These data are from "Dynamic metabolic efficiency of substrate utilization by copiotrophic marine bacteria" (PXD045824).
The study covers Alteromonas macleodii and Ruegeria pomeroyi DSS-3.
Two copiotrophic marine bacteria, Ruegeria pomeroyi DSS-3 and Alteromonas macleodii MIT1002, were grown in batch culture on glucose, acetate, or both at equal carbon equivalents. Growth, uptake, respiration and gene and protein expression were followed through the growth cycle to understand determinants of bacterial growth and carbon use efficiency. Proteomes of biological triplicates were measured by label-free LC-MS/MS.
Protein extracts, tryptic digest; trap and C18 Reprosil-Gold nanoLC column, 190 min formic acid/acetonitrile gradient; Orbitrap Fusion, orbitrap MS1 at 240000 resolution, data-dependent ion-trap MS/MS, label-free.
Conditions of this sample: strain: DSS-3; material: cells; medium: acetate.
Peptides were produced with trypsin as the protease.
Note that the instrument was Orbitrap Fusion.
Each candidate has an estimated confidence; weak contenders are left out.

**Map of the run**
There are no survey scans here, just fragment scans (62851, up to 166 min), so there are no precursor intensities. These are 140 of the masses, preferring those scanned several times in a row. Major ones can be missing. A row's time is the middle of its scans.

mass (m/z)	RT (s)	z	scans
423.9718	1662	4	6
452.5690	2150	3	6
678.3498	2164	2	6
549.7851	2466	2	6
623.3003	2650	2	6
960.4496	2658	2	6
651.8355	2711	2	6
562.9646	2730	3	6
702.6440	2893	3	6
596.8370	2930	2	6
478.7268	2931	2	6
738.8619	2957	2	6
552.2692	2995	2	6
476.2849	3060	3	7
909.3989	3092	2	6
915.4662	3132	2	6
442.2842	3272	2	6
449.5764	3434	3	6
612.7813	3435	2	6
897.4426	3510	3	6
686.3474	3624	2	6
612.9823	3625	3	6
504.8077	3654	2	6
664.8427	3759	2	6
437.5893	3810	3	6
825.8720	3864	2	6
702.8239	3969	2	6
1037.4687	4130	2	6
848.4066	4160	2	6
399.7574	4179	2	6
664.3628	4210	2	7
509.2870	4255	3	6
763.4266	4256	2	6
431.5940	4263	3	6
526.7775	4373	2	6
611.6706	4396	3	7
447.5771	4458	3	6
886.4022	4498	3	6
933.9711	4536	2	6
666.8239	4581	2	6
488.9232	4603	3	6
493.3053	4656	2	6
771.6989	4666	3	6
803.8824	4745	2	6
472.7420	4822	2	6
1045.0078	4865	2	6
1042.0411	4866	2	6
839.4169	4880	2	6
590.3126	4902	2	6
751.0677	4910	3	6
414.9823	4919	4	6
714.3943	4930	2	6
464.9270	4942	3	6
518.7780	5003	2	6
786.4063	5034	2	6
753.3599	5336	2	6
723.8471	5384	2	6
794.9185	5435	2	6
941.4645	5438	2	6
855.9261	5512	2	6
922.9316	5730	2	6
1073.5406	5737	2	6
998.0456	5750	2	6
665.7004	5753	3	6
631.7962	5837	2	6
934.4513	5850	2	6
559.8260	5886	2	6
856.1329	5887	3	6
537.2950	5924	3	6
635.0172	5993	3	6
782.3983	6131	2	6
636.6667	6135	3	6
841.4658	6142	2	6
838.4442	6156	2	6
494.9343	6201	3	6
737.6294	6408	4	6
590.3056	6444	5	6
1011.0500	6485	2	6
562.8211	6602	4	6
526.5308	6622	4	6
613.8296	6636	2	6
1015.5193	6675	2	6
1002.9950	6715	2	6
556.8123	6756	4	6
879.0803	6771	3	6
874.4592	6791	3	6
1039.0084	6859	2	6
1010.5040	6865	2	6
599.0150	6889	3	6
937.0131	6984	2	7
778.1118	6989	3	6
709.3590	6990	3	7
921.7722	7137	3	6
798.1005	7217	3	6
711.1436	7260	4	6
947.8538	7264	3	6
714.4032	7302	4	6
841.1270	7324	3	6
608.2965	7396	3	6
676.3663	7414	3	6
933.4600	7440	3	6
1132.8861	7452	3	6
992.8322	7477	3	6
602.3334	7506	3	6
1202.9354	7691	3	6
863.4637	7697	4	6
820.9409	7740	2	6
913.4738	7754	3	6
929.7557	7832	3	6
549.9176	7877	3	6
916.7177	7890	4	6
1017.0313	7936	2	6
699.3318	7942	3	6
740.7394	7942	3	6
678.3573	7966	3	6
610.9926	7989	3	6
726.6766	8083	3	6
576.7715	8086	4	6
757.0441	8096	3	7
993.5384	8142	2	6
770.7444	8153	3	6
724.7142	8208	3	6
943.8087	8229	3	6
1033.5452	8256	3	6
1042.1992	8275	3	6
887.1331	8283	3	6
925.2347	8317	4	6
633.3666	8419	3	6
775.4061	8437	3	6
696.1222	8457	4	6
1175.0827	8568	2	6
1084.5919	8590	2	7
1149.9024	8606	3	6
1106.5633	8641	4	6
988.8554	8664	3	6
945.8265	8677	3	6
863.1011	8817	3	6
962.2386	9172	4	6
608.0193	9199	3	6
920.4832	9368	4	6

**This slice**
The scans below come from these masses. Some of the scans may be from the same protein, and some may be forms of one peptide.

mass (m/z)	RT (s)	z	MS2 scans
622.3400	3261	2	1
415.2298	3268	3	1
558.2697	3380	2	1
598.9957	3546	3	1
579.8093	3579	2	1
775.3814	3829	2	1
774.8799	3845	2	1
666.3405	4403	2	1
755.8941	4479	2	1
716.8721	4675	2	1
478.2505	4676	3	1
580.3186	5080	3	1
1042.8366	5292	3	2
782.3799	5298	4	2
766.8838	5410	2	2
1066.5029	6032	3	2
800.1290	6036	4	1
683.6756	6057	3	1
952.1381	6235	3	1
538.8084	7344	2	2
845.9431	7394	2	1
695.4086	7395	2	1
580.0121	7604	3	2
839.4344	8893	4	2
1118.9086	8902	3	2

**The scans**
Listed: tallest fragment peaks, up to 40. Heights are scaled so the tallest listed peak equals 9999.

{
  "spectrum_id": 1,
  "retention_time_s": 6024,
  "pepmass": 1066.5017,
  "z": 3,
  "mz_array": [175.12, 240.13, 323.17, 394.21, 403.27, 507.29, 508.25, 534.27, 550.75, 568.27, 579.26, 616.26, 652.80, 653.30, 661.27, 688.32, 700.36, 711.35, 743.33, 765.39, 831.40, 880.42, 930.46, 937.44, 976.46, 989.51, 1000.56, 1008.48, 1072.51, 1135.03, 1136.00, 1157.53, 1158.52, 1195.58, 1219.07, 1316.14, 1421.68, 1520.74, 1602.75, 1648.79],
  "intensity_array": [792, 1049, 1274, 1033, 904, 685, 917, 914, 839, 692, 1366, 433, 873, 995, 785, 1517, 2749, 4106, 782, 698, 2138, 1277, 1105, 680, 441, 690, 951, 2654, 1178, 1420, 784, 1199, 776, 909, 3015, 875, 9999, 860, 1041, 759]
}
Possible peptides:
* SSPPQANSAVDGYGFAGAVPEGAHVMPLEEGR (strong)
From: Molybdopterin molybdenumtransferase (moeA, Q5LX88)
Interpreted peaks: 175.12 y_1; 323.17 int. PPQ; 394.21 int. PPQA; 508.25 int. PPQAN; 534.27 y_9²⁺; 568.27 b_6; 700.36 y_6; 711.35 y_13²⁺; 831.40 y_7; 930.46 y_8; 1008.48 y_30³⁺; 1072.51 y_21²⁺; 1195.58 y_11; 1421.68 y_13; 1520.74 y_14; 1648.79 y_16

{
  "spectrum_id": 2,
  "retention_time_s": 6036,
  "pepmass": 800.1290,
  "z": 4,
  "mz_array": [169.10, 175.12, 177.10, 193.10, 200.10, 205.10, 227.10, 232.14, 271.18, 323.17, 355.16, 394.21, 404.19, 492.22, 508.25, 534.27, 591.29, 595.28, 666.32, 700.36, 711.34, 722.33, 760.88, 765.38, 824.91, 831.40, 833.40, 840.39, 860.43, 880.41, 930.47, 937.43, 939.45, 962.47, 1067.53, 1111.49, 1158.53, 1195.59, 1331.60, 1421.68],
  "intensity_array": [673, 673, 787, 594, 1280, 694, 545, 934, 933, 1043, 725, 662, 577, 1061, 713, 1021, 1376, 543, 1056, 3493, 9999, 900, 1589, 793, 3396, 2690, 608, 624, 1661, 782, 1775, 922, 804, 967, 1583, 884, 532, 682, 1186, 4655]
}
The same neutral mass as scan 1, at another charge and at about the same time. Shared peaks include scan 1's y_1, y_6, y_7, y_8, y_9²⁺, y_11, y_13 and y_13²⁺.
Possible peptides:
* SSPPQANSAVDGYGFAGAVPEGAHVMPLEEGR (very strong)
From: Molybdopterin molybdenumtransferase (moeA, Q5LX88)
Interpreted peaks: 175.12 y_1; 177.10 int. GF-CO; 200.10 int. QA; 205.10 int. GF; 227.10 int. PE; 232.14 y_2; 323.17 int. PPQ; 355.16 int. PEGA; 394.21 int. PPQA; 492.22 int. PEGAH; 508.25 int. PPQAN; 534.27 y_9²⁺; 591.29 int. PEGAHV; 595.28 int. PPQANS; 700.36 y_6; 711.34 y_13²⁺; 760.88 y_14²⁺; 824.91 y_16²⁺; 831.40 y_7; 840.39 b_9; 860.43 y_17²⁺; 930.47 y_8; 939.45 b_10; 962.47 y_19²⁺; 1067.53 y_9; 1195.59 y_11; 1421.68 y_13

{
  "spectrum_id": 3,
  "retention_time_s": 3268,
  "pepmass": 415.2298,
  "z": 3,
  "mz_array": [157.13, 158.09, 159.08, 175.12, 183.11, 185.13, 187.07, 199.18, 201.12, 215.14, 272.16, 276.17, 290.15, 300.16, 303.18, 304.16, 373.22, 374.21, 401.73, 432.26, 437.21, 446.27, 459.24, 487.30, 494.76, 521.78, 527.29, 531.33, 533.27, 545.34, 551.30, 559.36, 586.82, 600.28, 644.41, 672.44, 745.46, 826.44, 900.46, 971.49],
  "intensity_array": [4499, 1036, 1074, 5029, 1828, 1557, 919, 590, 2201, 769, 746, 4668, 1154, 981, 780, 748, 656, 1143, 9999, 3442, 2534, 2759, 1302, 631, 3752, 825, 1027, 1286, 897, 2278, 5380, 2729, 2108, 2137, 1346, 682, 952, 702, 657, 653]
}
Possible peptides:
* AALADLRQETR (very strong)
From: Mitochondrial inner membrane protein (SPO3852, Q5LLR9)
Interpreted peaks: 157.13 int. AL-CO; 158.09 y_1-NH3; 175.12 y_1; 185.13 int. AL; 187.07 int. AD; 276.17 y_2; 300.16 int. LAD; 401.73 y_6²⁺; 459.24 y_7²⁺; 494.76 y_8²⁺; 527.29 int. LRQE; 533.27 y_4; 551.30 y_9²⁺; 586.82 y_10²⁺; 900.46 y_7-NH3; 971.49 y_8-NH3
Likely also present: SAIIAVTR, 2+, precursor 415.76. Ions: 159.08 b_2; 272.16 b_3; 446.27 y_4; 559.36 y_5; 672.44 y_6

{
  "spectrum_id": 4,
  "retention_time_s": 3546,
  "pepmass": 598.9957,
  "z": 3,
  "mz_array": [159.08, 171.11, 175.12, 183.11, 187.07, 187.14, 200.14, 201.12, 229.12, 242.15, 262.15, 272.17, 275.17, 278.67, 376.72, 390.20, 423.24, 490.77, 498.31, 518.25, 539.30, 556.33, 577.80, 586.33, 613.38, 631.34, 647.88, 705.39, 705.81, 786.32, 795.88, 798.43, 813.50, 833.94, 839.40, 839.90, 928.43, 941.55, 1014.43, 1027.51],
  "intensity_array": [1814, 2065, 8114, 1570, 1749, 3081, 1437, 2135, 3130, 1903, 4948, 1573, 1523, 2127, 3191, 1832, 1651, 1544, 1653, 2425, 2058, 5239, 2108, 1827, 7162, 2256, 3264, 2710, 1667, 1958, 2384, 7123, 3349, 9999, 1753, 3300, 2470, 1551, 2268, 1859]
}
Possible peptides:
* KAGEDVAEGAVVLPAGRR (very strong)
From: Molybdopterin molybdenumtransferase (moeA, Q5LX88)
Interpreted peaks: 159.08 int. GE-CO; 171.11 int. VA; 175.12 y_1; 183.11 b_2-NH3; 187.07 int. GE; 200.14 b_2; 278.67 y_5²⁺; 498.31 y_10²⁺; 539.30 y_5-NH3; 556.33 y_5; 647.88 y_13²⁺; 705.39 y_14²⁺; 798.43 y_16²⁺; 833.94 y_17²⁺; 839.40 b_9-H2O; 928.43 b_10; 1027.51 b_11

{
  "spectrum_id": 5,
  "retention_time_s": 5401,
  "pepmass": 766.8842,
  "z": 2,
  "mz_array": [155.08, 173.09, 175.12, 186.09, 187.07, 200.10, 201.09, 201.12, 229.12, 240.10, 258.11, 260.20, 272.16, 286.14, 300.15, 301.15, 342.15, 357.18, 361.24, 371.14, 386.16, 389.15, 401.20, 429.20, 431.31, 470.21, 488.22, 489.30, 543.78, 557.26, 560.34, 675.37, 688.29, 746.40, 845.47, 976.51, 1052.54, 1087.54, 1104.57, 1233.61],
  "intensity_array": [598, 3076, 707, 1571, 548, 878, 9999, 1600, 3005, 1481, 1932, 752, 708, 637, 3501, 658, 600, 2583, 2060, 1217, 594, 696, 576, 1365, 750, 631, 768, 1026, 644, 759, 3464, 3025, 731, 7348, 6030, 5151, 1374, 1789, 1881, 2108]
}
Possible peptides:
* AEVEQMVADAQTLK (very strong)
From: Mitochondrial inner membrane protein (SPO3852, Q5LLR9)
Interpreted peaks: 173.09 a_2; 187.07 int. AD; 200.10 int. AQ; 201.09 b_2; 201.12 int. EV-CO; 229.12 int. EV; 240.10 int. EQ-H2O; 258.11 int. EQ; 260.20 y_2; 272.16 a_3; 286.14 int. VAD; 300.15 b_3; 357.18 int. VEQ; 361.24 y_3; 371.14 int. EQM-H2O; 389.15 int. EQM; 401.20 a_4; 429.20 b_4; 488.22 int. VEQM; 489.30 y_4; 543.78 y_10-H2O²⁺; 557.26 b_5; 560.34 y_5; 675.37 y_6; 688.29 b_6; 746.40 y_7; 845.47 y_8; 976.51 y_9; 1087.54 y_10-NH3; 1104.57 y_10; 1233.61 y_11

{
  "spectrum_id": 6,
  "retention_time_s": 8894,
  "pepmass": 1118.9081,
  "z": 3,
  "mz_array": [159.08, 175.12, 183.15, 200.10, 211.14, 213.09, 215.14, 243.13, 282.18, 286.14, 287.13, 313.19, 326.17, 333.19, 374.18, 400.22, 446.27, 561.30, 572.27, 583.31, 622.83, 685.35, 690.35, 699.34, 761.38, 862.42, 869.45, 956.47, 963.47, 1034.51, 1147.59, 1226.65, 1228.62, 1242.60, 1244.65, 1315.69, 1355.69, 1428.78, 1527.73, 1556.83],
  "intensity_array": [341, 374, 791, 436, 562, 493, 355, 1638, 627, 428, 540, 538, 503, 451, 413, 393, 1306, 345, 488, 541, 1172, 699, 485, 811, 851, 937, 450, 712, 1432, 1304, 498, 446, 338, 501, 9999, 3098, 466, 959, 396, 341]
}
Possible peptides:
* IEMPDISGLSAQLGDLSAQLAPLATTAEDLSAR (very strong)
From: Mitochondrial inner membrane protein (SPO3852, Q5LLR9)
Interpreted peaks: 159.08 int. SA; 175.12 y_1; 183.15 int. PL-CO; 200.10 int. AQ; 211.14 int. PL; 213.09 int. PD; 215.14 a_2; 243.13 b_2; 282.18 int. LAP; 286.14 int. LGD; 287.13 int. SAQ; 313.19 int. AQL; 326.17 int. PDI; 333.19 y_3; 374.18 b_3; 400.22 int. LSAQ; 446.27 y_4; 561.30 y_5; 583.31 int. PDISGL; 622.83 y_12²⁺; 690.35 y_6; 699.34 b_6; 761.38 y_7; 862.42 y_8; 956.47 b_9; 963.47 y_9; 1034.51 y_10; 1147.59 y_11; 1242.60 b_12; 1244.65 y_12; 1315.69 y_13; 1355.69 b_13; 1428.78 y_14; 1527.73 b_15; 1556.83 y_15

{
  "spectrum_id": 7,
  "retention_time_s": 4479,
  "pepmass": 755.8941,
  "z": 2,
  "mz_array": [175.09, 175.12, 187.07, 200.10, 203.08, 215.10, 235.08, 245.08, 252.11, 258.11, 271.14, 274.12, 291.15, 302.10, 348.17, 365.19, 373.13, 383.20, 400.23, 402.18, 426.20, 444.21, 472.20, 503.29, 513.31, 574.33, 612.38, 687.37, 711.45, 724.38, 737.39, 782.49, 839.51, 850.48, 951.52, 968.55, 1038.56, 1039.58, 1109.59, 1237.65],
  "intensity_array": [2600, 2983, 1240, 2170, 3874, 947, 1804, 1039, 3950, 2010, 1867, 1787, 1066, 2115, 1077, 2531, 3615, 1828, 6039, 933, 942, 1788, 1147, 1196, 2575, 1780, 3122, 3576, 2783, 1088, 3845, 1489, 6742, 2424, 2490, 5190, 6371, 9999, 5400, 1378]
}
Possible peptides:
* AGEDVAEGAVVLPAGR (very strong)
From: Molybdopterin molybdenumtransferase (moeA, Q5LX88)
Interpreted peaks: 175.12 y_1; 187.07 int. GE; 215.10 int. DV; 245.08 int. ED; 258.11 b_3; 302.10 int. GED; 373.13 b_4; 383.20 y_4-NH3; 400.23 y_4; 472.20 b_5; 513.31 y_5; 612.38 y_6; 711.45 y_7; 782.49 y_8; 839.51 y_9; 951.52 y_10-NH3; 968.55 y_10; 1039.58 y_11

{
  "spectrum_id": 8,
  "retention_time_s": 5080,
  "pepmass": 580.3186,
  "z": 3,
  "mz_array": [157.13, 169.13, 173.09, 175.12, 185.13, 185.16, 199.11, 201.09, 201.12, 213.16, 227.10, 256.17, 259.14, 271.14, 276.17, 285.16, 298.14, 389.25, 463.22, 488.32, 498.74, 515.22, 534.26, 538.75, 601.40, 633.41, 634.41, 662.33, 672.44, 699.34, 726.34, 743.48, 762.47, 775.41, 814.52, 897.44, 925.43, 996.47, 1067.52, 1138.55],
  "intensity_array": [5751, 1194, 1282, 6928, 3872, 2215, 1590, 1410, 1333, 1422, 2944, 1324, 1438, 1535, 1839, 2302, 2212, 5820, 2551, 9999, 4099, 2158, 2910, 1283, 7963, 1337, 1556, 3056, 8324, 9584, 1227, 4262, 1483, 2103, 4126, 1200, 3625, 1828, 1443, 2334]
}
Possible peptides:
* ALNREDPEAAALVLTR (very strong)
From: Mercuric reductase, putative (SPO0540, Q5LW03)
Interpreted peaks: 157.13 a_2; 173.09 int. EA-CO; 175.12 y_1; 185.13 b_2; 185.16 int. LV-CO; 199.11 int. PE-CO; 201.09 int. EA; 213.16 int. LV; 227.10 int. PE; 256.17 int. AAL; 259.14 y_2-NH3; 276.17 y_2; 298.14 int. PEA; 389.25 y_3; 463.22 b_8²⁺; 488.32 y_4; 498.74 b_9²⁺; 515.22 int. NRED; 534.26 b_10²⁺; 601.40 y_5; 672.44 y_6; 699.34 b_6; 743.48 y_7; 814.52 y_8; 897.44 a_8; 925.43 b_8; 996.47 b_9; 1138.55 b_11

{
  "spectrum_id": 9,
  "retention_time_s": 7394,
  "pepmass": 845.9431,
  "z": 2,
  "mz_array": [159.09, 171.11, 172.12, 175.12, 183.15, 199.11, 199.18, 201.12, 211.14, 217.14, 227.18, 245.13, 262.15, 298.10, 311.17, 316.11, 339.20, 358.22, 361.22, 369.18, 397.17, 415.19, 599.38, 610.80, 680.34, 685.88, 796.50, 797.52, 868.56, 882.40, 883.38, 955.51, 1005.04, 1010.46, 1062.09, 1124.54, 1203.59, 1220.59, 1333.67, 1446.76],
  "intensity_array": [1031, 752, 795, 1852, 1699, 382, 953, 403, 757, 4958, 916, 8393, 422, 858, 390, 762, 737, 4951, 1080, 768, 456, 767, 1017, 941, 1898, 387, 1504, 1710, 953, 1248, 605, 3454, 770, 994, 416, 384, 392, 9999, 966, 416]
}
Possible peptides:
* MILLPLQSDFGDVSR (very strong)
From: PAS domain-containing protein (SPO1943, Q5LS27)
Interpreted peaks: 175.12 y_1; 183.15 int. LP-CO; 199.18 int. IL-CO; 211.14 int. LP; 217.14 a_2; 227.18 int. IL; 245.13 b_2; 262.15 y_2; 339.20 int. PLQ; 358.22 b_3; 361.22 y_3; 610.80 y_11²⁺; 680.34 y_6; 882.40 y_8; 1010.46 y_9; 1220.59 y_11; 1333.67 y_12; 1446.76 y_13

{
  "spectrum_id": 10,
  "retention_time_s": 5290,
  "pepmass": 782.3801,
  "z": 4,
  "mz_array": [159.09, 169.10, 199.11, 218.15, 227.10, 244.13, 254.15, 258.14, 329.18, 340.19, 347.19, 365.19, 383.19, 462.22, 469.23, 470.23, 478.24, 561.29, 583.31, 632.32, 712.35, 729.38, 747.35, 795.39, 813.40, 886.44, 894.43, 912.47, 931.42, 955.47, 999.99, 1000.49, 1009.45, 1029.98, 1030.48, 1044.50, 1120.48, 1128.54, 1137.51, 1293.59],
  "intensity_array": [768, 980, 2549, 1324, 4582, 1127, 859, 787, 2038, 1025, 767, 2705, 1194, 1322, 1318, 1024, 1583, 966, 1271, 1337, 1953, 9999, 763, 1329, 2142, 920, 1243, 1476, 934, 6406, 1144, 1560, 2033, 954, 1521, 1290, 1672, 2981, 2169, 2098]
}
Possible peptides:
* KDPELETVTDPMSETKQELPEPAVDEAK (very strong)
From: Mitochondrial inner membrane protein (SPO3852, Q5LLR9)
Interpreted peaks: 169.10 int. PA; 218.15 y_2; 227.10 b_2-NH3; 244.13 b_2; 329.18 y_3-H2O; 340.19 int. PEL; 347.19 y_3; 365.19 y_7²⁺; 383.19 int. PAVD; 462.22 y_4; 469.23 y_9-H2O²⁺; 470.23 b_4; 478.24 y_9²⁺; 561.29 y_5; 583.31 b_5; 632.32 y_6; 712.35 b_6; 729.38 y_7; 795.39 b_7-H2O; 813.40 b_7; 886.44 y_24³⁺; 912.47 b_8; 955.47 y_9; 999.99 y_18²⁺; 1000.49 y_18²⁺ 13C; 1029.98 b_18²⁺; 1030.48 b_18²⁺ 13C; 1128.54 b_10

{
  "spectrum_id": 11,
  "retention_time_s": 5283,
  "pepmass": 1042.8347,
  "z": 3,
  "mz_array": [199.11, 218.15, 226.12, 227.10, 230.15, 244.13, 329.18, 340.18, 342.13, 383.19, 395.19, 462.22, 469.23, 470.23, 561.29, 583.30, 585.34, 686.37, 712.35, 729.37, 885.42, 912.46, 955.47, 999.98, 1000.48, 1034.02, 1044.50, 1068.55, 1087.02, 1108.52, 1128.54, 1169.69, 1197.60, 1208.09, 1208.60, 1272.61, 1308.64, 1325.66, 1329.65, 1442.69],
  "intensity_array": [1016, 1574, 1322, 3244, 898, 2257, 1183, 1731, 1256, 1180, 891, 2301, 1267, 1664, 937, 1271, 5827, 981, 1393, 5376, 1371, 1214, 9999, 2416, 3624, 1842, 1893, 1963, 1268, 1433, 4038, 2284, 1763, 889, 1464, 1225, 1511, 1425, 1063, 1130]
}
The same neutral mass as scan 10, in a different charge state and at about the same time. Recurring here: that scan's b_8, b_10, y_2, y_4, y_5, y_7, y_9 and y_18²⁺.
Possible peptides:
* KDPELETVTDPMSETKQELPEPAVDEAK (very strong)
From: Mitochondrial inner membrane protein (SPO3852, Q5LLR9)
Interpreted peaks: 218.15 y_2; 226.12 b_2-H2O; 227.10 b_2-NH3; 230.15 int. TK; 244.13 b_2; 329.18 y_3-H2O; 340.18 int. PEL; 342.13 int. DPE; 383.19 int. PAVD; 395.19 int. PEPA; 462.22 y_4; 469.23 y_9-H2O²⁺; 470.23 b_4; 561.29 y_5; 583.30 b_5; 712.35 b_6; 729.37 y_7; 912.46 b_8; 955.47 y_9; 999.98 y_18²⁺; 1000.48 y_18²⁺ 13C; 1068.55 y_10; 1128.54 b_10; 1197.60 y_11; 1208.09 y_22²⁺; 1208.60 y_22²⁺ 13C; 1272.61 y_23²⁺; 1308.64 y_12-NH3; 1325.66 y_12

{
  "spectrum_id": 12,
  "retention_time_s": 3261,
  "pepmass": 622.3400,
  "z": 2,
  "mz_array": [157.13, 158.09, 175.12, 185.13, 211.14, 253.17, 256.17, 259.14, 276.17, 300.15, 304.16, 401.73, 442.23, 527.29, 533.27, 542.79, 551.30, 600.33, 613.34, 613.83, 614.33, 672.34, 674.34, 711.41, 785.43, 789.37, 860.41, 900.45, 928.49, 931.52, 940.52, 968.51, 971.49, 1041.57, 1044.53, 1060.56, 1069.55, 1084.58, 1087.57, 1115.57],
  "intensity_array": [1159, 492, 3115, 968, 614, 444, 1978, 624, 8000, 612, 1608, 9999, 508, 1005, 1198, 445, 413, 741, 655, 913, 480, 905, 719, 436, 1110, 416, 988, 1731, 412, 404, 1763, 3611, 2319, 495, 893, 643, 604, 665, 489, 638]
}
Same neutral mass as scan 3, at another charge and at about the same time. The peaks in common include that scan's y_1, y_2, y_4, y_6²⁺ and y_9²⁺.
Possible peptides:
* AALADLRQETR (very strong)
From: Mitochondrial inner membrane protein (SPO3852, Q5LLR9)
Interpreted peaks: 157.13 int. AL-CO; 158.09 y_1-NH3; 175.12 y_1; 185.13 int. AL; 256.17 b_3; 259.14 y_2-NH3; 276.17 y_2; 300.15 int. LAD; 401.73 y_6²⁺; 442.23 b_5; 527.29 int. LRQE; 533.27 y_4; 542.79 y_9-NH3²⁺; 551.30 y_9²⁺; 613.34 parent-H2O²⁺; 613.83 parent-H2O²⁺ 13C; 672.34 y_5-NH3; 711.41 b_7; 785.43 y_6-NH3; 900.45 y_7-NH3; 940.52 a_9; 968.51 b_9; 971.49 y_8-NH3; 1041.57 a_10; 1069.55 b_10; 1084.58 y_9-NH3

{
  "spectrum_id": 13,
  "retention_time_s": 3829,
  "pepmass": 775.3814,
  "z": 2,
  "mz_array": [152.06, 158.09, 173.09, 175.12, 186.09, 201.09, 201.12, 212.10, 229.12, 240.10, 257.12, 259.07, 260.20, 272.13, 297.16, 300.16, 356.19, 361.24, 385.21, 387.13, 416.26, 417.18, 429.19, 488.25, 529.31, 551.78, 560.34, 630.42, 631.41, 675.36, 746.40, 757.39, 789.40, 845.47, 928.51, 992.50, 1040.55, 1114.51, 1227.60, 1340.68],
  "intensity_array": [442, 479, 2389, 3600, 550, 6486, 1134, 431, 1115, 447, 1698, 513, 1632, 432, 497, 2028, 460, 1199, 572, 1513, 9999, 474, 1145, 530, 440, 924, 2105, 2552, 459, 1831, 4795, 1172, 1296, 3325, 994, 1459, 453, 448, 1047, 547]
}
Possible peptides:
* AEVEQM[Oxidation]VADAQTLK picked at isotope +1 (very strong)
From: Mitochondrial inner membrane protein (SPO3852, Q5LLR9)
Interpreted peaks: 173.09 a_2; 201.09 b_2; 201.12 int. EV-CO; 229.12 int. EV; 260.20 y_2; 300.16 b_3; 361.24 y_3; 429.19 b_4; 551.78 y_10-H2O²⁺; 560.34 y_5; 675.36 y_6; 746.40 y_7; 845.47 y_8; 928.51 y_9-CH4SO; 992.50 y_9

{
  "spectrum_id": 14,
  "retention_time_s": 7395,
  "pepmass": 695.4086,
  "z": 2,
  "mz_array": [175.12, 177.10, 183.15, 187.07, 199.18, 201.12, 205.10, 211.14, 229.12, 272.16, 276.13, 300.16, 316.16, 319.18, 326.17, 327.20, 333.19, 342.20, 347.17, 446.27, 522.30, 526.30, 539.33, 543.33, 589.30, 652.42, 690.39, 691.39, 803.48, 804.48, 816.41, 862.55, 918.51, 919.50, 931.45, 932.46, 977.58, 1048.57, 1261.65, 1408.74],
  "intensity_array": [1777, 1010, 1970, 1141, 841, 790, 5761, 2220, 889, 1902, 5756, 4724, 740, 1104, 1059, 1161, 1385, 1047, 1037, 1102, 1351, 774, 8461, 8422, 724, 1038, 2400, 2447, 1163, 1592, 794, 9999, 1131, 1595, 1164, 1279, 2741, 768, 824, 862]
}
Possible peptides:
* ADLIDPLLPPGLR (very strong)
From: Mitochondrial inner membrane protein (SPO3852, Q5LLR9)
Interpreted peaks: 175.12 y_1; 187.07 b_2; 272.16 a_3; 300.16 b_3; 326.17 int. IDP; 342.20 int. DLI; 522.30 y_5-NH3; 539.33 y_5; 652.42 y_6; 862.55 y_8; 977.58 y_9
Likely also present: FGAAPTKFDVQDLFPLTGR, 3+, precursor 694.03. Ions: 205.10 b_2; 276.13 b_3; 333.19 y_3; 347.17 b_4; 446.27 y_4; 543.33 y_5; 690.39 y_6; 803.48 y_7; 918.51 y_8

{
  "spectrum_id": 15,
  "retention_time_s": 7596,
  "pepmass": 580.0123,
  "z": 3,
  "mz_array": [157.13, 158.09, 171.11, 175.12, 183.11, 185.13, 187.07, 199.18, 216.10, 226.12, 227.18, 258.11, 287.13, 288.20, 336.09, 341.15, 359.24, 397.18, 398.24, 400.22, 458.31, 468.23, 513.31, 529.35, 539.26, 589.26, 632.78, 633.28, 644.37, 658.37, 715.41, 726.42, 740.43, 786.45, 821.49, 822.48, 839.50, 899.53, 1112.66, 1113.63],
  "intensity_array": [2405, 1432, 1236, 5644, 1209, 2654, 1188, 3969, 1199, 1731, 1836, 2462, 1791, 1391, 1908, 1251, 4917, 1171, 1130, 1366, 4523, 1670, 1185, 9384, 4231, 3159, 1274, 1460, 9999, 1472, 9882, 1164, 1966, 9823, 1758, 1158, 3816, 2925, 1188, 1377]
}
Possible peptides:
* LLSQALGGVLAADAVALR (very strong)
From: Molybdopterin molybdenumtransferase (moeA, Q5LX88)
Interpreted peaks: 157.13 int. AL-CO; 158.09 y_1-NH3; 171.11 int. LG; 175.12 y_1; 185.13 int. AL; 187.07 int. AD; 199.18 a_2; 216.10 int. SQ; 227.18 b_2; 258.11 int. AAD; 287.13 int. SQA; 288.20 y_2; 359.24 y_3; 400.22 int. LSQA; 458.31 y_4; 513.31 b_5; 529.35 y_5; 644.37 y_6; 715.41 y_7; 740.43 b_8; 786.45 y_8; 821.49 b_9-H2O; 839.50 b_9; 899.53 y_9

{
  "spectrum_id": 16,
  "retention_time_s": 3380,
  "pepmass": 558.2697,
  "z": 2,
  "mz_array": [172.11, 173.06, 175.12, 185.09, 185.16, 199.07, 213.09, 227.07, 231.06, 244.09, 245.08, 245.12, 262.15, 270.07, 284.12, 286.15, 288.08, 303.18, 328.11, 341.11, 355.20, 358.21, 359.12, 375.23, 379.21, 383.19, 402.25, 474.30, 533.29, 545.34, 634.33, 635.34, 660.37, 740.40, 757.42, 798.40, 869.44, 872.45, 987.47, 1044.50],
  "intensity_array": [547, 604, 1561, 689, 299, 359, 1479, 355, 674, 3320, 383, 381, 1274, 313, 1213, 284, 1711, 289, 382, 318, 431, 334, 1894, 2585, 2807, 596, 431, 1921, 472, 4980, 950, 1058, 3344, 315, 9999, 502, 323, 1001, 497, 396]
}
Possible peptides:
* AGDDPDAVLSR (very strong)
From: Mitochondrial inner membrane protein (SPO3852, Q5LLR9)
Interpreted peaks: 173.06 int. GD; 175.12 y_1; 185.09 int. DP-CO; 213.09 int. DP; 231.06 int. DD; 244.09 b_3; 245.12 y_2-NH3; 262.15 y_2; 284.12 int. PDA; 288.08 int. GDD; 328.11 int. DDP; 341.11 b_4-H2O; 358.21 y_3-NH3; 359.12 b_4; 375.23 y_3; 379.21 y_7²⁺; 383.19 int. PDAV; 474.30 y_4; 545.34 y_5; 660.37 y_6; 740.40 y_7-NH3; 757.42 y_7; 872.45 y_8; 987.47 y_9; 1044.50 y_10

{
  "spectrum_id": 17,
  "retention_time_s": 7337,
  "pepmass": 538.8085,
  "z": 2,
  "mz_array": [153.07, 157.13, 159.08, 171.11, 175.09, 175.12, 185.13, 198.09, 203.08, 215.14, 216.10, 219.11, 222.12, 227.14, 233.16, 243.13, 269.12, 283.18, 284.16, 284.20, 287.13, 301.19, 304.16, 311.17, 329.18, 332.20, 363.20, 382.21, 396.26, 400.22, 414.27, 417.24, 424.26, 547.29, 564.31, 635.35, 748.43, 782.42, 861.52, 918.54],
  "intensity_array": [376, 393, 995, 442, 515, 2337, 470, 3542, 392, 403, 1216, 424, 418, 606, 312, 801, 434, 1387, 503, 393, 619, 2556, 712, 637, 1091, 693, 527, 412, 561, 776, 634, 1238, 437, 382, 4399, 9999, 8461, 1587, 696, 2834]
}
Possible peptides:
* GTGLLAFLER (very strong)
From: Mitochondrial inner membrane protein (SPO3852, Q5LLR9)
Interpreted peaks: 157.13 int. LA-CO; 159.08 b_2; 171.11 int. GL; 175.12 y_1; 185.13 int. LA; 198.09 b_3-H2O; 215.14 int. LE-CO; 216.10 b_3; 219.11 int. AF; 243.13 int. LE; 284.20 int. GLL; 287.13 y_2-NH3; 301.19 a_4; 304.16 y_2; 311.17 b_4-H2O; 329.18 b_4; 332.20 int. LAF; 400.22 y_3-NH3; 417.24 y_3; 424.26 b_5-H2O; 547.29 y_4-NH3; 564.31 y_4; 635.35 y_5; 748.43 y_6; 861.52 y_7; 918.54 y_8

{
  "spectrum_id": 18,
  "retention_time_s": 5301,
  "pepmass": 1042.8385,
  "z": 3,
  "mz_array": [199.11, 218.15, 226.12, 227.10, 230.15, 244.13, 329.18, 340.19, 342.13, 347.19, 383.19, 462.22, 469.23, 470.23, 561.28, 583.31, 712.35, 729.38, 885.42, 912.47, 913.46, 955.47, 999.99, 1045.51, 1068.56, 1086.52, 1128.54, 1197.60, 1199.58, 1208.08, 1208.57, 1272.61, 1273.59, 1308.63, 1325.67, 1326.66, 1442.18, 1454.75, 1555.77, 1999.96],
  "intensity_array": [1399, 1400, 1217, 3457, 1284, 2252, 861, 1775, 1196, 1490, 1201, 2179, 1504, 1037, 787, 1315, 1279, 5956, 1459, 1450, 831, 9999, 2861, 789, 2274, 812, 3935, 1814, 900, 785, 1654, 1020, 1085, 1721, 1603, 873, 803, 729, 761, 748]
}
Same neutral mass as scan 10, at another charge and at about the same time. Recurring here: that scan's b_10, y_2, y_3, y_4, y_5, y_7, y_9 and y_18²⁺.
Possible peptides:
* KDPELETVTDPMSETKQELPEPAVDEAK (very strong)
From: Mitochondrial inner membrane protein (SPO3852, Q5LLR9)
Interpreted peaks: 218.15 y_2; 226.12 b_2-H2O; 227.10 b_2-NH3; 230.15 int. TK; 244.13 b_2; 329.18 y_3-H2O; 340.19 int. PEL; 342.13 int. DPE; 347.19 y_3; 383.19 int. PAVD; 462.22 y_4; 469.23 y_9-H2O²⁺; 470.23 b_4; 561.28 y_5; 583.31 b_5; 712.35 b_6; 729.38 y_7; 912.47 b_8; 955.47 y_9; 999.99 y_18²⁺; 1068.56 y_10; 1086.52 b_19²⁺; 1128.54 b_10; 1197.60 y_11; 1199.58 b_21²⁺; 1208.08 y_22²⁺; 1208.57 b_11-NH3; 1272.61 y_23²⁺; 1308.63 y_12-NH3; 1442.18 y_26²⁺

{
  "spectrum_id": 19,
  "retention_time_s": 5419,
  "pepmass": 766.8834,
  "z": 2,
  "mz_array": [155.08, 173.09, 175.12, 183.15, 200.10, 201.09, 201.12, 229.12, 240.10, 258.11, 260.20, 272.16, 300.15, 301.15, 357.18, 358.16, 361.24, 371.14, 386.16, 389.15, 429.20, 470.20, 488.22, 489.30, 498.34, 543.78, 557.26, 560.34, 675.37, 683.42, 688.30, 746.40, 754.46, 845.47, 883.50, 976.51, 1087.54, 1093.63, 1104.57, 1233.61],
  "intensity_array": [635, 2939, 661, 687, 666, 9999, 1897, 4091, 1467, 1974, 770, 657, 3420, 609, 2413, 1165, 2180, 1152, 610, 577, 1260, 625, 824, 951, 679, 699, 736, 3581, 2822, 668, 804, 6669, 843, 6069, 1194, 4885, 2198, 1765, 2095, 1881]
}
Same precursor as scan 5 and at about the same time. The peaks in common include scan 5's y_4, y_5, y_6, y_7, y_8, y_9, y_10 and y_11.
Possible peptides:
* AEVEQMVADAQTLK (very strong)
From: Mitochondrial inner membrane protein (SPO3852, Q5LLR9)
Interpreted peaks: 173.09 a_2; 200.10 int. AQ; 201.09 b_2; 201.12 int. EV-CO; 229.12 int. EV; 240.10 int. EQ-H2O; 258.11 int. EQ; 260.20 y_2; 272.16 a_3; 300.15 b_3; 357.18 int. VEQ; 358.16 int. EVE; 361.24 y_3; 371.14 int. EQM-H2O; 389.15 int. EQM; 429.20 b_4; 488.22 int. VEQM; 489.30 y_4; 543.78 y_10-H2O²⁺; 557.26 b_5; 560.34 y_5; 675.37 y_6; 688.30 b_6; 746.40 y_7; 845.47 y_8; 976.51 y_9; 1087.54 y_10-NH3; 1104.57 y_10; 1233.61 y_11

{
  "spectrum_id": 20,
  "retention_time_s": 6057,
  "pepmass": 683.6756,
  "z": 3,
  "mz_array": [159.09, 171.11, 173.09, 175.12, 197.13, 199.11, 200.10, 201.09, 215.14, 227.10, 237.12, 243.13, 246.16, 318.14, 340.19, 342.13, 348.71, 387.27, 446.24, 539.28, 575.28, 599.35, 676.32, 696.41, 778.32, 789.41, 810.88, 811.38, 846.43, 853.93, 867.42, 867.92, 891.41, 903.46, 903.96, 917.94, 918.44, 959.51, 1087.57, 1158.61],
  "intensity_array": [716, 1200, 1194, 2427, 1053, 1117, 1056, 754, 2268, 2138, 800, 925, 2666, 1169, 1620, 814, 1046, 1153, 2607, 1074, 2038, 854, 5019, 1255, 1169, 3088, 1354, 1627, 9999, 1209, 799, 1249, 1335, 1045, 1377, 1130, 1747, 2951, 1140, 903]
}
Possible peptides:
* ATYTDPELAQIGLTEAEAR (very strong)
From: Mercuric reductase, putative (SPO0540, Q5LW03)
Interpreted peaks: 171.11 int. IG; 173.09 b_2; 175.12 y_1; 197.13 int. LT-H2O; 199.11 int. PE-CO; 200.10 int. AQ; 201.09 int. EA; 215.14 int. LT; 227.10 int. PE; 243.13 int. EL; 246.16 y_2; 318.14 b_3-H2O; 340.19 int. PEL; 342.13 int. DPE; 446.24 y_4; 539.28 int. PELAQ; 575.28 y_5; 676.32 y_6; 778.32 b_7; 789.41 y_7; 846.43 y_8; 891.41 b_8; 959.51 y_9; 1087.57 y_10; 1158.61 y_11

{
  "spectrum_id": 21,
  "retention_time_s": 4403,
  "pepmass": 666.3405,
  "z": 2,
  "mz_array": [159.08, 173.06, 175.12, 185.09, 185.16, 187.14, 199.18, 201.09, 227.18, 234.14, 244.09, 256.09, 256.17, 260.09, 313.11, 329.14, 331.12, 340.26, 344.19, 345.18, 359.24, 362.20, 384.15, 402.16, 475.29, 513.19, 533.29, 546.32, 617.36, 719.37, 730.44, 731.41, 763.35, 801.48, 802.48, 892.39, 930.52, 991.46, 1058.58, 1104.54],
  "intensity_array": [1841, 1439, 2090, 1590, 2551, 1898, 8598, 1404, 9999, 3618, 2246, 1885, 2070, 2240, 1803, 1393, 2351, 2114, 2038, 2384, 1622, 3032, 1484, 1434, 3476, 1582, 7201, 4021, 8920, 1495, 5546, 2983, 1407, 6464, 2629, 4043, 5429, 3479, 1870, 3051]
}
Possible peptides:
* ASDGAEAIAALQSK (very strong)
From: Mitochondrial inner membrane protein (SPO3852, Q5LLR9)
Interpreted peaks: 159.08 b_2; 173.06 int. DG; 201.09 int. AE; 234.14 y_2; 244.09 int. DGA; 256.09 b_3-H2O; 256.17 int. AIA; 260.09 int. SDG; 313.11 b_4-H2O; 329.14 int. GAEA; 331.12 b_4; 344.19 y_3-H2O; 345.18 y_3-NH3; 362.20 y_3; 384.15 b_5-H2O; 402.16 b_5; 475.29 y_4; 513.19 b_6-H2O; 546.32 y_5; 617.36 y_6; 730.44 y_7; 801.48 y_8; 930.52 y_9; 1058.58 y_11
Likely also present: ILLVEDDPTTSK, 2+, precursor 665.86. Ions: 227.18 b_2; 340.26 b_3; 533.29 y_5; 763.35 y_7; 892.39 y_8; 991.46 y_9; 1104.54 y_10

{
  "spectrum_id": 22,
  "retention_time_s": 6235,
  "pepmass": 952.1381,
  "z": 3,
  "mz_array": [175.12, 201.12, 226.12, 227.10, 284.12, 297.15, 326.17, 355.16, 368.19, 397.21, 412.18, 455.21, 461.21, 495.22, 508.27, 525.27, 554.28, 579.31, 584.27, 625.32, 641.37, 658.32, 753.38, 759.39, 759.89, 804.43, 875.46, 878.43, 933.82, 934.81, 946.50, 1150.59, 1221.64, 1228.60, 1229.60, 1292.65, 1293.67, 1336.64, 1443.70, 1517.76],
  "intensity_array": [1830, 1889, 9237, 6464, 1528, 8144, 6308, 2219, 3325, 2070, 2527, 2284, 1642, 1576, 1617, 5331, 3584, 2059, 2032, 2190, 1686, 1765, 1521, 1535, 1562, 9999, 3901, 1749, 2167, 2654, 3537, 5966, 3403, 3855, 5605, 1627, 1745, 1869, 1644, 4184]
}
Possible peptides:
* DLPEVAQPDAASAAPQAAGFAAPQADFVK picked at isotope +1 (very strong)
From: PAS domain-containing protein (SPO1943, Q5LS27)
Interpreted peaks: 201.12 a_2; 226.12 int. QP; 227.10 int. PE; 284.12 int. PDA; 297.15 int. AQP; 326.17 b_3; 355.16 int. PDAA; 368.19 int. AAPQ; 397.21 int. PEVA; 412.18 int. AQPD; 455.21 b_4; 508.27 y_4; 525.27 int. PEVAQ; 554.28 b_5; 579.31 y_5; 625.32 b_6; 658.32 int. PQADFV; 753.38 b_7; 759.39 y_15²⁺; 759.89 y_15²⁺ 13C; 804.43 y_7; 875.46 y_8; 946.50 y_9; 1150.59 y_11; 1221.64 y_12; 1292.65 y_13; 1336.64 b_14; 1517.76 y_15

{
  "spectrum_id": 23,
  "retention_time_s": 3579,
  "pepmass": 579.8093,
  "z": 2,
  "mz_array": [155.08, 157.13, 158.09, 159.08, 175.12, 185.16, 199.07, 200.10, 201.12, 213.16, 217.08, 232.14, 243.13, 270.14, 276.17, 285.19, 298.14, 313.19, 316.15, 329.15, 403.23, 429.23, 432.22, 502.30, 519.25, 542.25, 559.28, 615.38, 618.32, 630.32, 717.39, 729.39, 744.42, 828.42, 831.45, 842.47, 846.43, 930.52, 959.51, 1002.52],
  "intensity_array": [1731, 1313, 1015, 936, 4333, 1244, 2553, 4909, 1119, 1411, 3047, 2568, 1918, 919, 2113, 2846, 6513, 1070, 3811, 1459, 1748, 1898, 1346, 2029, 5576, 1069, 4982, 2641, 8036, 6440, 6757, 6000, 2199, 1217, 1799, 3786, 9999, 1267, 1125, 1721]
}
Possible peptides:
* AGAIEVVSAEGR (very strong)
From: Mercuric reductase, putative (SPO0540, Q5LW03)
Interpreted peaks: 158.09 y_1-NH3; 159.08 int. SA; 175.12 y_1; 200.10 b_3; 232.14 y_2; 243.13 int. IE; 285.19 a_4; 313.19 b_4; 432.22 y_4; 519.25 y_5; 618.32 y_6; 717.39 y_7; 828.42 y_8-H2O; 846.43 y_8; 959.51 y_9

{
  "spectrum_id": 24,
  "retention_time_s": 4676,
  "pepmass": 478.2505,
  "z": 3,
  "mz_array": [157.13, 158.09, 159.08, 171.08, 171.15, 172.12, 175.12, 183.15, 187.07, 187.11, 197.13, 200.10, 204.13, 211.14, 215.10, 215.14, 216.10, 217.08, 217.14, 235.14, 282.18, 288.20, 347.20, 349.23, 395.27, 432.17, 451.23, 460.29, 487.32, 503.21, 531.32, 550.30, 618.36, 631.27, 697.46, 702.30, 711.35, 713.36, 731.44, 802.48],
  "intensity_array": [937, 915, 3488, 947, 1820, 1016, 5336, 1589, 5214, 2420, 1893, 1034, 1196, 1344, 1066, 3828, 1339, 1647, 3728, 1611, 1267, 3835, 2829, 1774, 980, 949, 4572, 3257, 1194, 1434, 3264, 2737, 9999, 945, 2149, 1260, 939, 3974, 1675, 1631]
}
Possible peptides:
* TDSQAQALSALTAR (very strong)
From: Mitochondrial inner membrane protein (SPO3852, Q5LLR9)
Interpreted peaks: 158.09 y_1-NH3; 175.12 y_1; 217.08 b_2; 347.20 y_3; 432.17 b_4; 460.29 y_4; 503.21 b_5; 531.32 y_5; 618.36 y_6; 631.27 b_6; 702.30 b_7; 731.44 y_7; 802.48 y_8

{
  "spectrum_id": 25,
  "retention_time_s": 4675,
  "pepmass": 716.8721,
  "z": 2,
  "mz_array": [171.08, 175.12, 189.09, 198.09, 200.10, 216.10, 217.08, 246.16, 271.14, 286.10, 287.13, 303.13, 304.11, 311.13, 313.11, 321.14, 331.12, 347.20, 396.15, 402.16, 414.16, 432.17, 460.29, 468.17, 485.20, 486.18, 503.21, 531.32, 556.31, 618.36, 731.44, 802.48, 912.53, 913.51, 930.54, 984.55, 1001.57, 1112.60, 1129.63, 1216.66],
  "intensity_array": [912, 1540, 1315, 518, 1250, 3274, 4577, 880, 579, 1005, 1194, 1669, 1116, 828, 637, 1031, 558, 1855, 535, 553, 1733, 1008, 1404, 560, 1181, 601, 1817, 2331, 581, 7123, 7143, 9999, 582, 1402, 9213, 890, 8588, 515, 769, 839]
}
The same neutral mass as scan 24, at another charge and at about the same time. Recurring here: scan 24's b_5, y_1, y_3, y_4, y_5, y_6, y_7 and y_8.
Possible peptides:
* TDSQAQALSALTAR (very strong)
From: Mitochondrial inner membrane protein (SPO3852, Q5LLR9)
Interpreted peaks: 175.12 y_1; 189.09 a_2; 198.09 int. SQ-H2O; 200.10 int. QA; 216.10 int. SQ; 217.08 b_2; 246.16 y_2; 271.14 int. AQA; 286.10 b_3-H2O; 287.13 int. SQA; 304.11 b_3; 313.11 int. DSQ-H2O; 331.12 int. DSQ; 347.20 y_3; 402.16 int. DSQA; 414.16 b_4-H2O; 432.17 b_4; 460.29 y_4; 485.20 b_5-H2O; 486.18 b_5-NH3; 503.21 b_5; 531.32 y_5; 556.31 y_11-H2O²⁺; 618.36 y_6; 731.44 y_7; 802.48 y_8; 912.53 y_9-H2O; 913.51 y_9-NH3; 930.54 y_9; 984.55 y_10-NH3; 1001.57 y_10; 1112.60 y_11-NH3; 1129.63 y_11; 1216.66 y_12

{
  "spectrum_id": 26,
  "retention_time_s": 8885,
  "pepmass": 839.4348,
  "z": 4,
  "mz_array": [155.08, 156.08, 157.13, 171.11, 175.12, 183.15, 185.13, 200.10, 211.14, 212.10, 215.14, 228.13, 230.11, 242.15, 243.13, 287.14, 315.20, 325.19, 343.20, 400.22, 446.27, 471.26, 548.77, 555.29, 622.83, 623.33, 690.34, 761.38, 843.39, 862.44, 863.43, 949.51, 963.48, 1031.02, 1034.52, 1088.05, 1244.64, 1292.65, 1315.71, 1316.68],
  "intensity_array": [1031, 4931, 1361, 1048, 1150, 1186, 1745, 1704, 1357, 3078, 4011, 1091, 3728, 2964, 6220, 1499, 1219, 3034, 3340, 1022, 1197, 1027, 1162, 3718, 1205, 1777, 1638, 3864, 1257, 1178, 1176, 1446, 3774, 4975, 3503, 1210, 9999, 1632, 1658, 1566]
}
The same neutral mass as scan 6, in a different charge state and at about the same time. The peaks in common include scan 6's y_6, y_7, y_8, y_9, y_10, y_12, y_12²⁺ and y_13.
Possible peptides:
* IEMPDISGLSAQLGDLSAQLAPLATTAEDLSAR (strong)
From: Mitochondrial inner membrane protein (SPO3852, Q5LLR9)
Interpreted peaks: 157.13 int. LA-CO; 171.11 int. GL; 175.12 y_1; 183.15 int. PL-CO; 185.13 int. LA; 200.10 int. AQ; 211.14 int. PL; 215.14 a_2; 242.15 int. QL; 243.13 b_2; 287.14 int. SAQ; 446.27 y_4; 622.83 y_12²⁺; 623.33 y_12²⁺ 13C; 690.34 y_6; 761.38 y_7; 843.39 b_8; 862.44 y_8; 963.48 y_9; 1034.52 y_10; 1244.64 y_12; 1315.71 y_13

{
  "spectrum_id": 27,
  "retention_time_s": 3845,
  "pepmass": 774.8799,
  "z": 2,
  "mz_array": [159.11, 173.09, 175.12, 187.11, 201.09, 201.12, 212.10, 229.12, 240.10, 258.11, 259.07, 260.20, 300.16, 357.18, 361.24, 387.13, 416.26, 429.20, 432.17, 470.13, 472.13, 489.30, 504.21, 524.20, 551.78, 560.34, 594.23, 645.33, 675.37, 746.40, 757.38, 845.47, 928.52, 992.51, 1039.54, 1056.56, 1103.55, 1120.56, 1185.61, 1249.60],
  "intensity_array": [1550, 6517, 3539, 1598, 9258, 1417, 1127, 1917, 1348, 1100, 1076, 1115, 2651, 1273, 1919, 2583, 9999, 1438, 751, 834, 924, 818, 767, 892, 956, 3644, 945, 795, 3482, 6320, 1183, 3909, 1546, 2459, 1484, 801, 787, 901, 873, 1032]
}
Relative to scan 5, the neutral mass is about 15.99 Da heavier. Shared peaks include that scan's b_4, y_2, y_3, y_4, y_5, y_6, y_7 and y_8. Moved by the same mass: that scan's y_9 to 992.51, y_10 to 1120.56, y_11 to 1249.60.
Possible peptides:
* AEVEQM[Oxidation]VADAQTLK (very strong)
From: Mitochondrial inner membrane protein (SPO3852, Q5LLR9)
Interpreted peaks: 173.09 a_2; 201.09 b_2; 240.10 int. EQ-H2O; 258.11 int. EQ; 260.20 y_2; 300.16 b_3; 357.18 int. VEQ; 361.24 y_3; 429.20 b_4; 489.30 y_4; 504.21 int. VEQM[Oxidation]; 551.78 y_10-H2O²⁺; 560.34 y_5; 675.37 y_6; 746.40 y_7; 845.47 y_8; 992.51 y_9; 1103.55 y_10-NH3; 1120.56 y_10; 1185.61 y_11-CH4SO; 1249.60 y_11

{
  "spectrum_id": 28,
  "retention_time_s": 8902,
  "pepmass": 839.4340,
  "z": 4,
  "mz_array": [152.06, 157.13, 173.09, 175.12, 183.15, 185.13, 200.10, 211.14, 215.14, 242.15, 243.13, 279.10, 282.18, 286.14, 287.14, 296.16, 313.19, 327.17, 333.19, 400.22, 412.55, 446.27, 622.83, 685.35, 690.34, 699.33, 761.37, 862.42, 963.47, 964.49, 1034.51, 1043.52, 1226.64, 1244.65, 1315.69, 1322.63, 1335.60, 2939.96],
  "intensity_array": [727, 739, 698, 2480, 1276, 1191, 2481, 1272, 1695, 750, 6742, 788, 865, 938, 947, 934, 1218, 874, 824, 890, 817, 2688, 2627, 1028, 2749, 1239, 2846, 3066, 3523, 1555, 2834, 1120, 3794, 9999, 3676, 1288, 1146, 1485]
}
Same precursor as scan 26 and at about the same time. Recurring here: scan 26's y_6, y_7, y_8, y_9, y_10, y_12, y_12²⁺ and y_13.
Possible peptides:
* IEMPDISGLSAQLGDLSAQLAPLATTAEDLSAR (strong)
From: Mitochondrial inner membrane protein (SPO3852, Q5LLR9)
Interpreted peaks: 157.13 int. LA-CO; 173.09 int. AT; 175.12 y_1; 183.15 int. PL-CO; 185.13 int. LA; 200.10 int. AQ; 211.14 int. PL; 215.14 a_2; 242.15 int. QL; 243.13 b_2; 282.18 int. LAP; 286.14 int. LGD; 287.14 int. SAQ; 313.19 int. AQL; 333.19 y_3; 400.22 int. LSAQ; 446.27 y_4; 622.83 y_12²⁺; 690.34 y_6; 699.33 b_6; 761.37 y_7; 862.42 y_8; 963.47 y_9; 1034.51 y_10; 1043.52 b_10; 1226.64 y_12-H2O; 1244.65 y_12; 1315.69 y_13

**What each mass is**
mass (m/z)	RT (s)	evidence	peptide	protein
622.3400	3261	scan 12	AALADLRQETR	Mitochondrial inner membrane protein (Q5LLR9)
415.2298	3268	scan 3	AALADLRQETR	Mitochondrial inner membrane protein (Q5LLR9)
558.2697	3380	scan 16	AGDDPDAVLSR	Mitochondrial inner membrane protein (Q5LLR9)
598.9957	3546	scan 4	KAGEDVAEGAVVLPAGRR	moeA
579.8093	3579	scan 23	AGAIEVVSAEGR	Mercuric reductase, putative (Q5LW03)
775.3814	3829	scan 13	AEVEQM[Oxidation]VADAQTLK picked at isotope +1	Mitochondrial inner membrane protein (Q5LLR9)
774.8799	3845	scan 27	AEVEQM[Oxidation]VADAQTLK	Mitochondrial inner membrane protein (Q5LLR9)
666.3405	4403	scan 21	ASDGAEAIAALQSK	Mitochondrial inner membrane protein (Q5LLR9)
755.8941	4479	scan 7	AGEDVAEGAVVLPAGR	moeA
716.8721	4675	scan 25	TDSQAQALSALTAR	Mitochondrial inner membrane protein (Q5LLR9)
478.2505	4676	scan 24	TDSQAQALSALTAR	Mitochondrial inner membrane protein (Q5LLR9)
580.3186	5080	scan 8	ALNREDPEAAALVLTR	Mercuric reductase, putative (Q5LW03)
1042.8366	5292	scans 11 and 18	KDPELETVTDPMSETKQELPEPAVDEAK	Mitochondrial inner membrane protein (Q5LLR9)
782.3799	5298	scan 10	KDPELETVTDPMSETKQELPEPAVDEAK	Mitochondrial inner membrane protein (Q5LLR9)
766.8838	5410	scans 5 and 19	AEVEQMVADAQTLK	Mitochondrial inner membrane protein (Q5LLR9)
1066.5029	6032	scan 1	SSPPQANSAVDGYGFAGAVPEGAHVMPLEEGR	moeA
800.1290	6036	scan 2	SSPPQANSAVDGYGFAGAVPEGAHVMPLEEGR	moeA
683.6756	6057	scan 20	ATYTDPELAQIGLTEAEAR	Mercuric reductase, putative (Q5LW03)
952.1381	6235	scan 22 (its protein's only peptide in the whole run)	DLPEVAQPDAASAAPQAAGFAAPQADFVK picked at isotope +1	PAS domain-containing protein (Q5LS27) (rests on one peptide)
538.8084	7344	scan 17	GTGLLAFLER	Mitochondrial inner membrane protein (Q5LLR9)
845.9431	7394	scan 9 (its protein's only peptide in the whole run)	MILLPLQSDFGDVSR	PAS domain-containing protein (Q5LS27) (rests on one peptide)
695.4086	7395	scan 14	ADLIDPLLPPGLR	Mitochondrial inner membrane protein (Q5LLR9)
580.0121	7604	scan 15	LLSQALGGVLAADAVALR	moeA
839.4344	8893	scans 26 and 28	IEMPDISGLSAQLGDLSAQLAPLATTAEDLSAR	Mitochondrial inner membrane protein (Q5LLR9)
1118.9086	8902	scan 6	IEMPDISGLSAQLGDLSAQLAPLATTAEDLSAR	Mitochondrial inner membrane protein (Q5LLR9)

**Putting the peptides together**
- Scans 1, 2, 4, 7 and 15: 4 peptides of Molybdopterin molybdenumtransferase (moeA, Q5LX88). These scans cover residues 46-95 and 154-171 of its 419 residues.
- Scans 3, 5, 6, 10, 11, 12, 13, 14, 16, 17, 18, 19, 21, 24, 25, 26, 27 and 28: 9 peptides of Mitochondrial inner membrane protein (SPO3852, Q5LLR9). These scans cover residues 23-50, 145-171, 189-235, 272-285, 356-376 and 387-397 of its 452 residues.
- Scans 8, 20 and 23: 3 peptides of Mercuric reductase, putative (SPO0540, Q5LW03). These scans cover residues 204-219, 240-251 and 341-359 of its 472 residues.
- Scans 9 and 22: 2 peptides of PAS domain-containing protein (SPO1943, Q5LS27). These scans cover residues 149-163 and 190-218 of its 230 residues.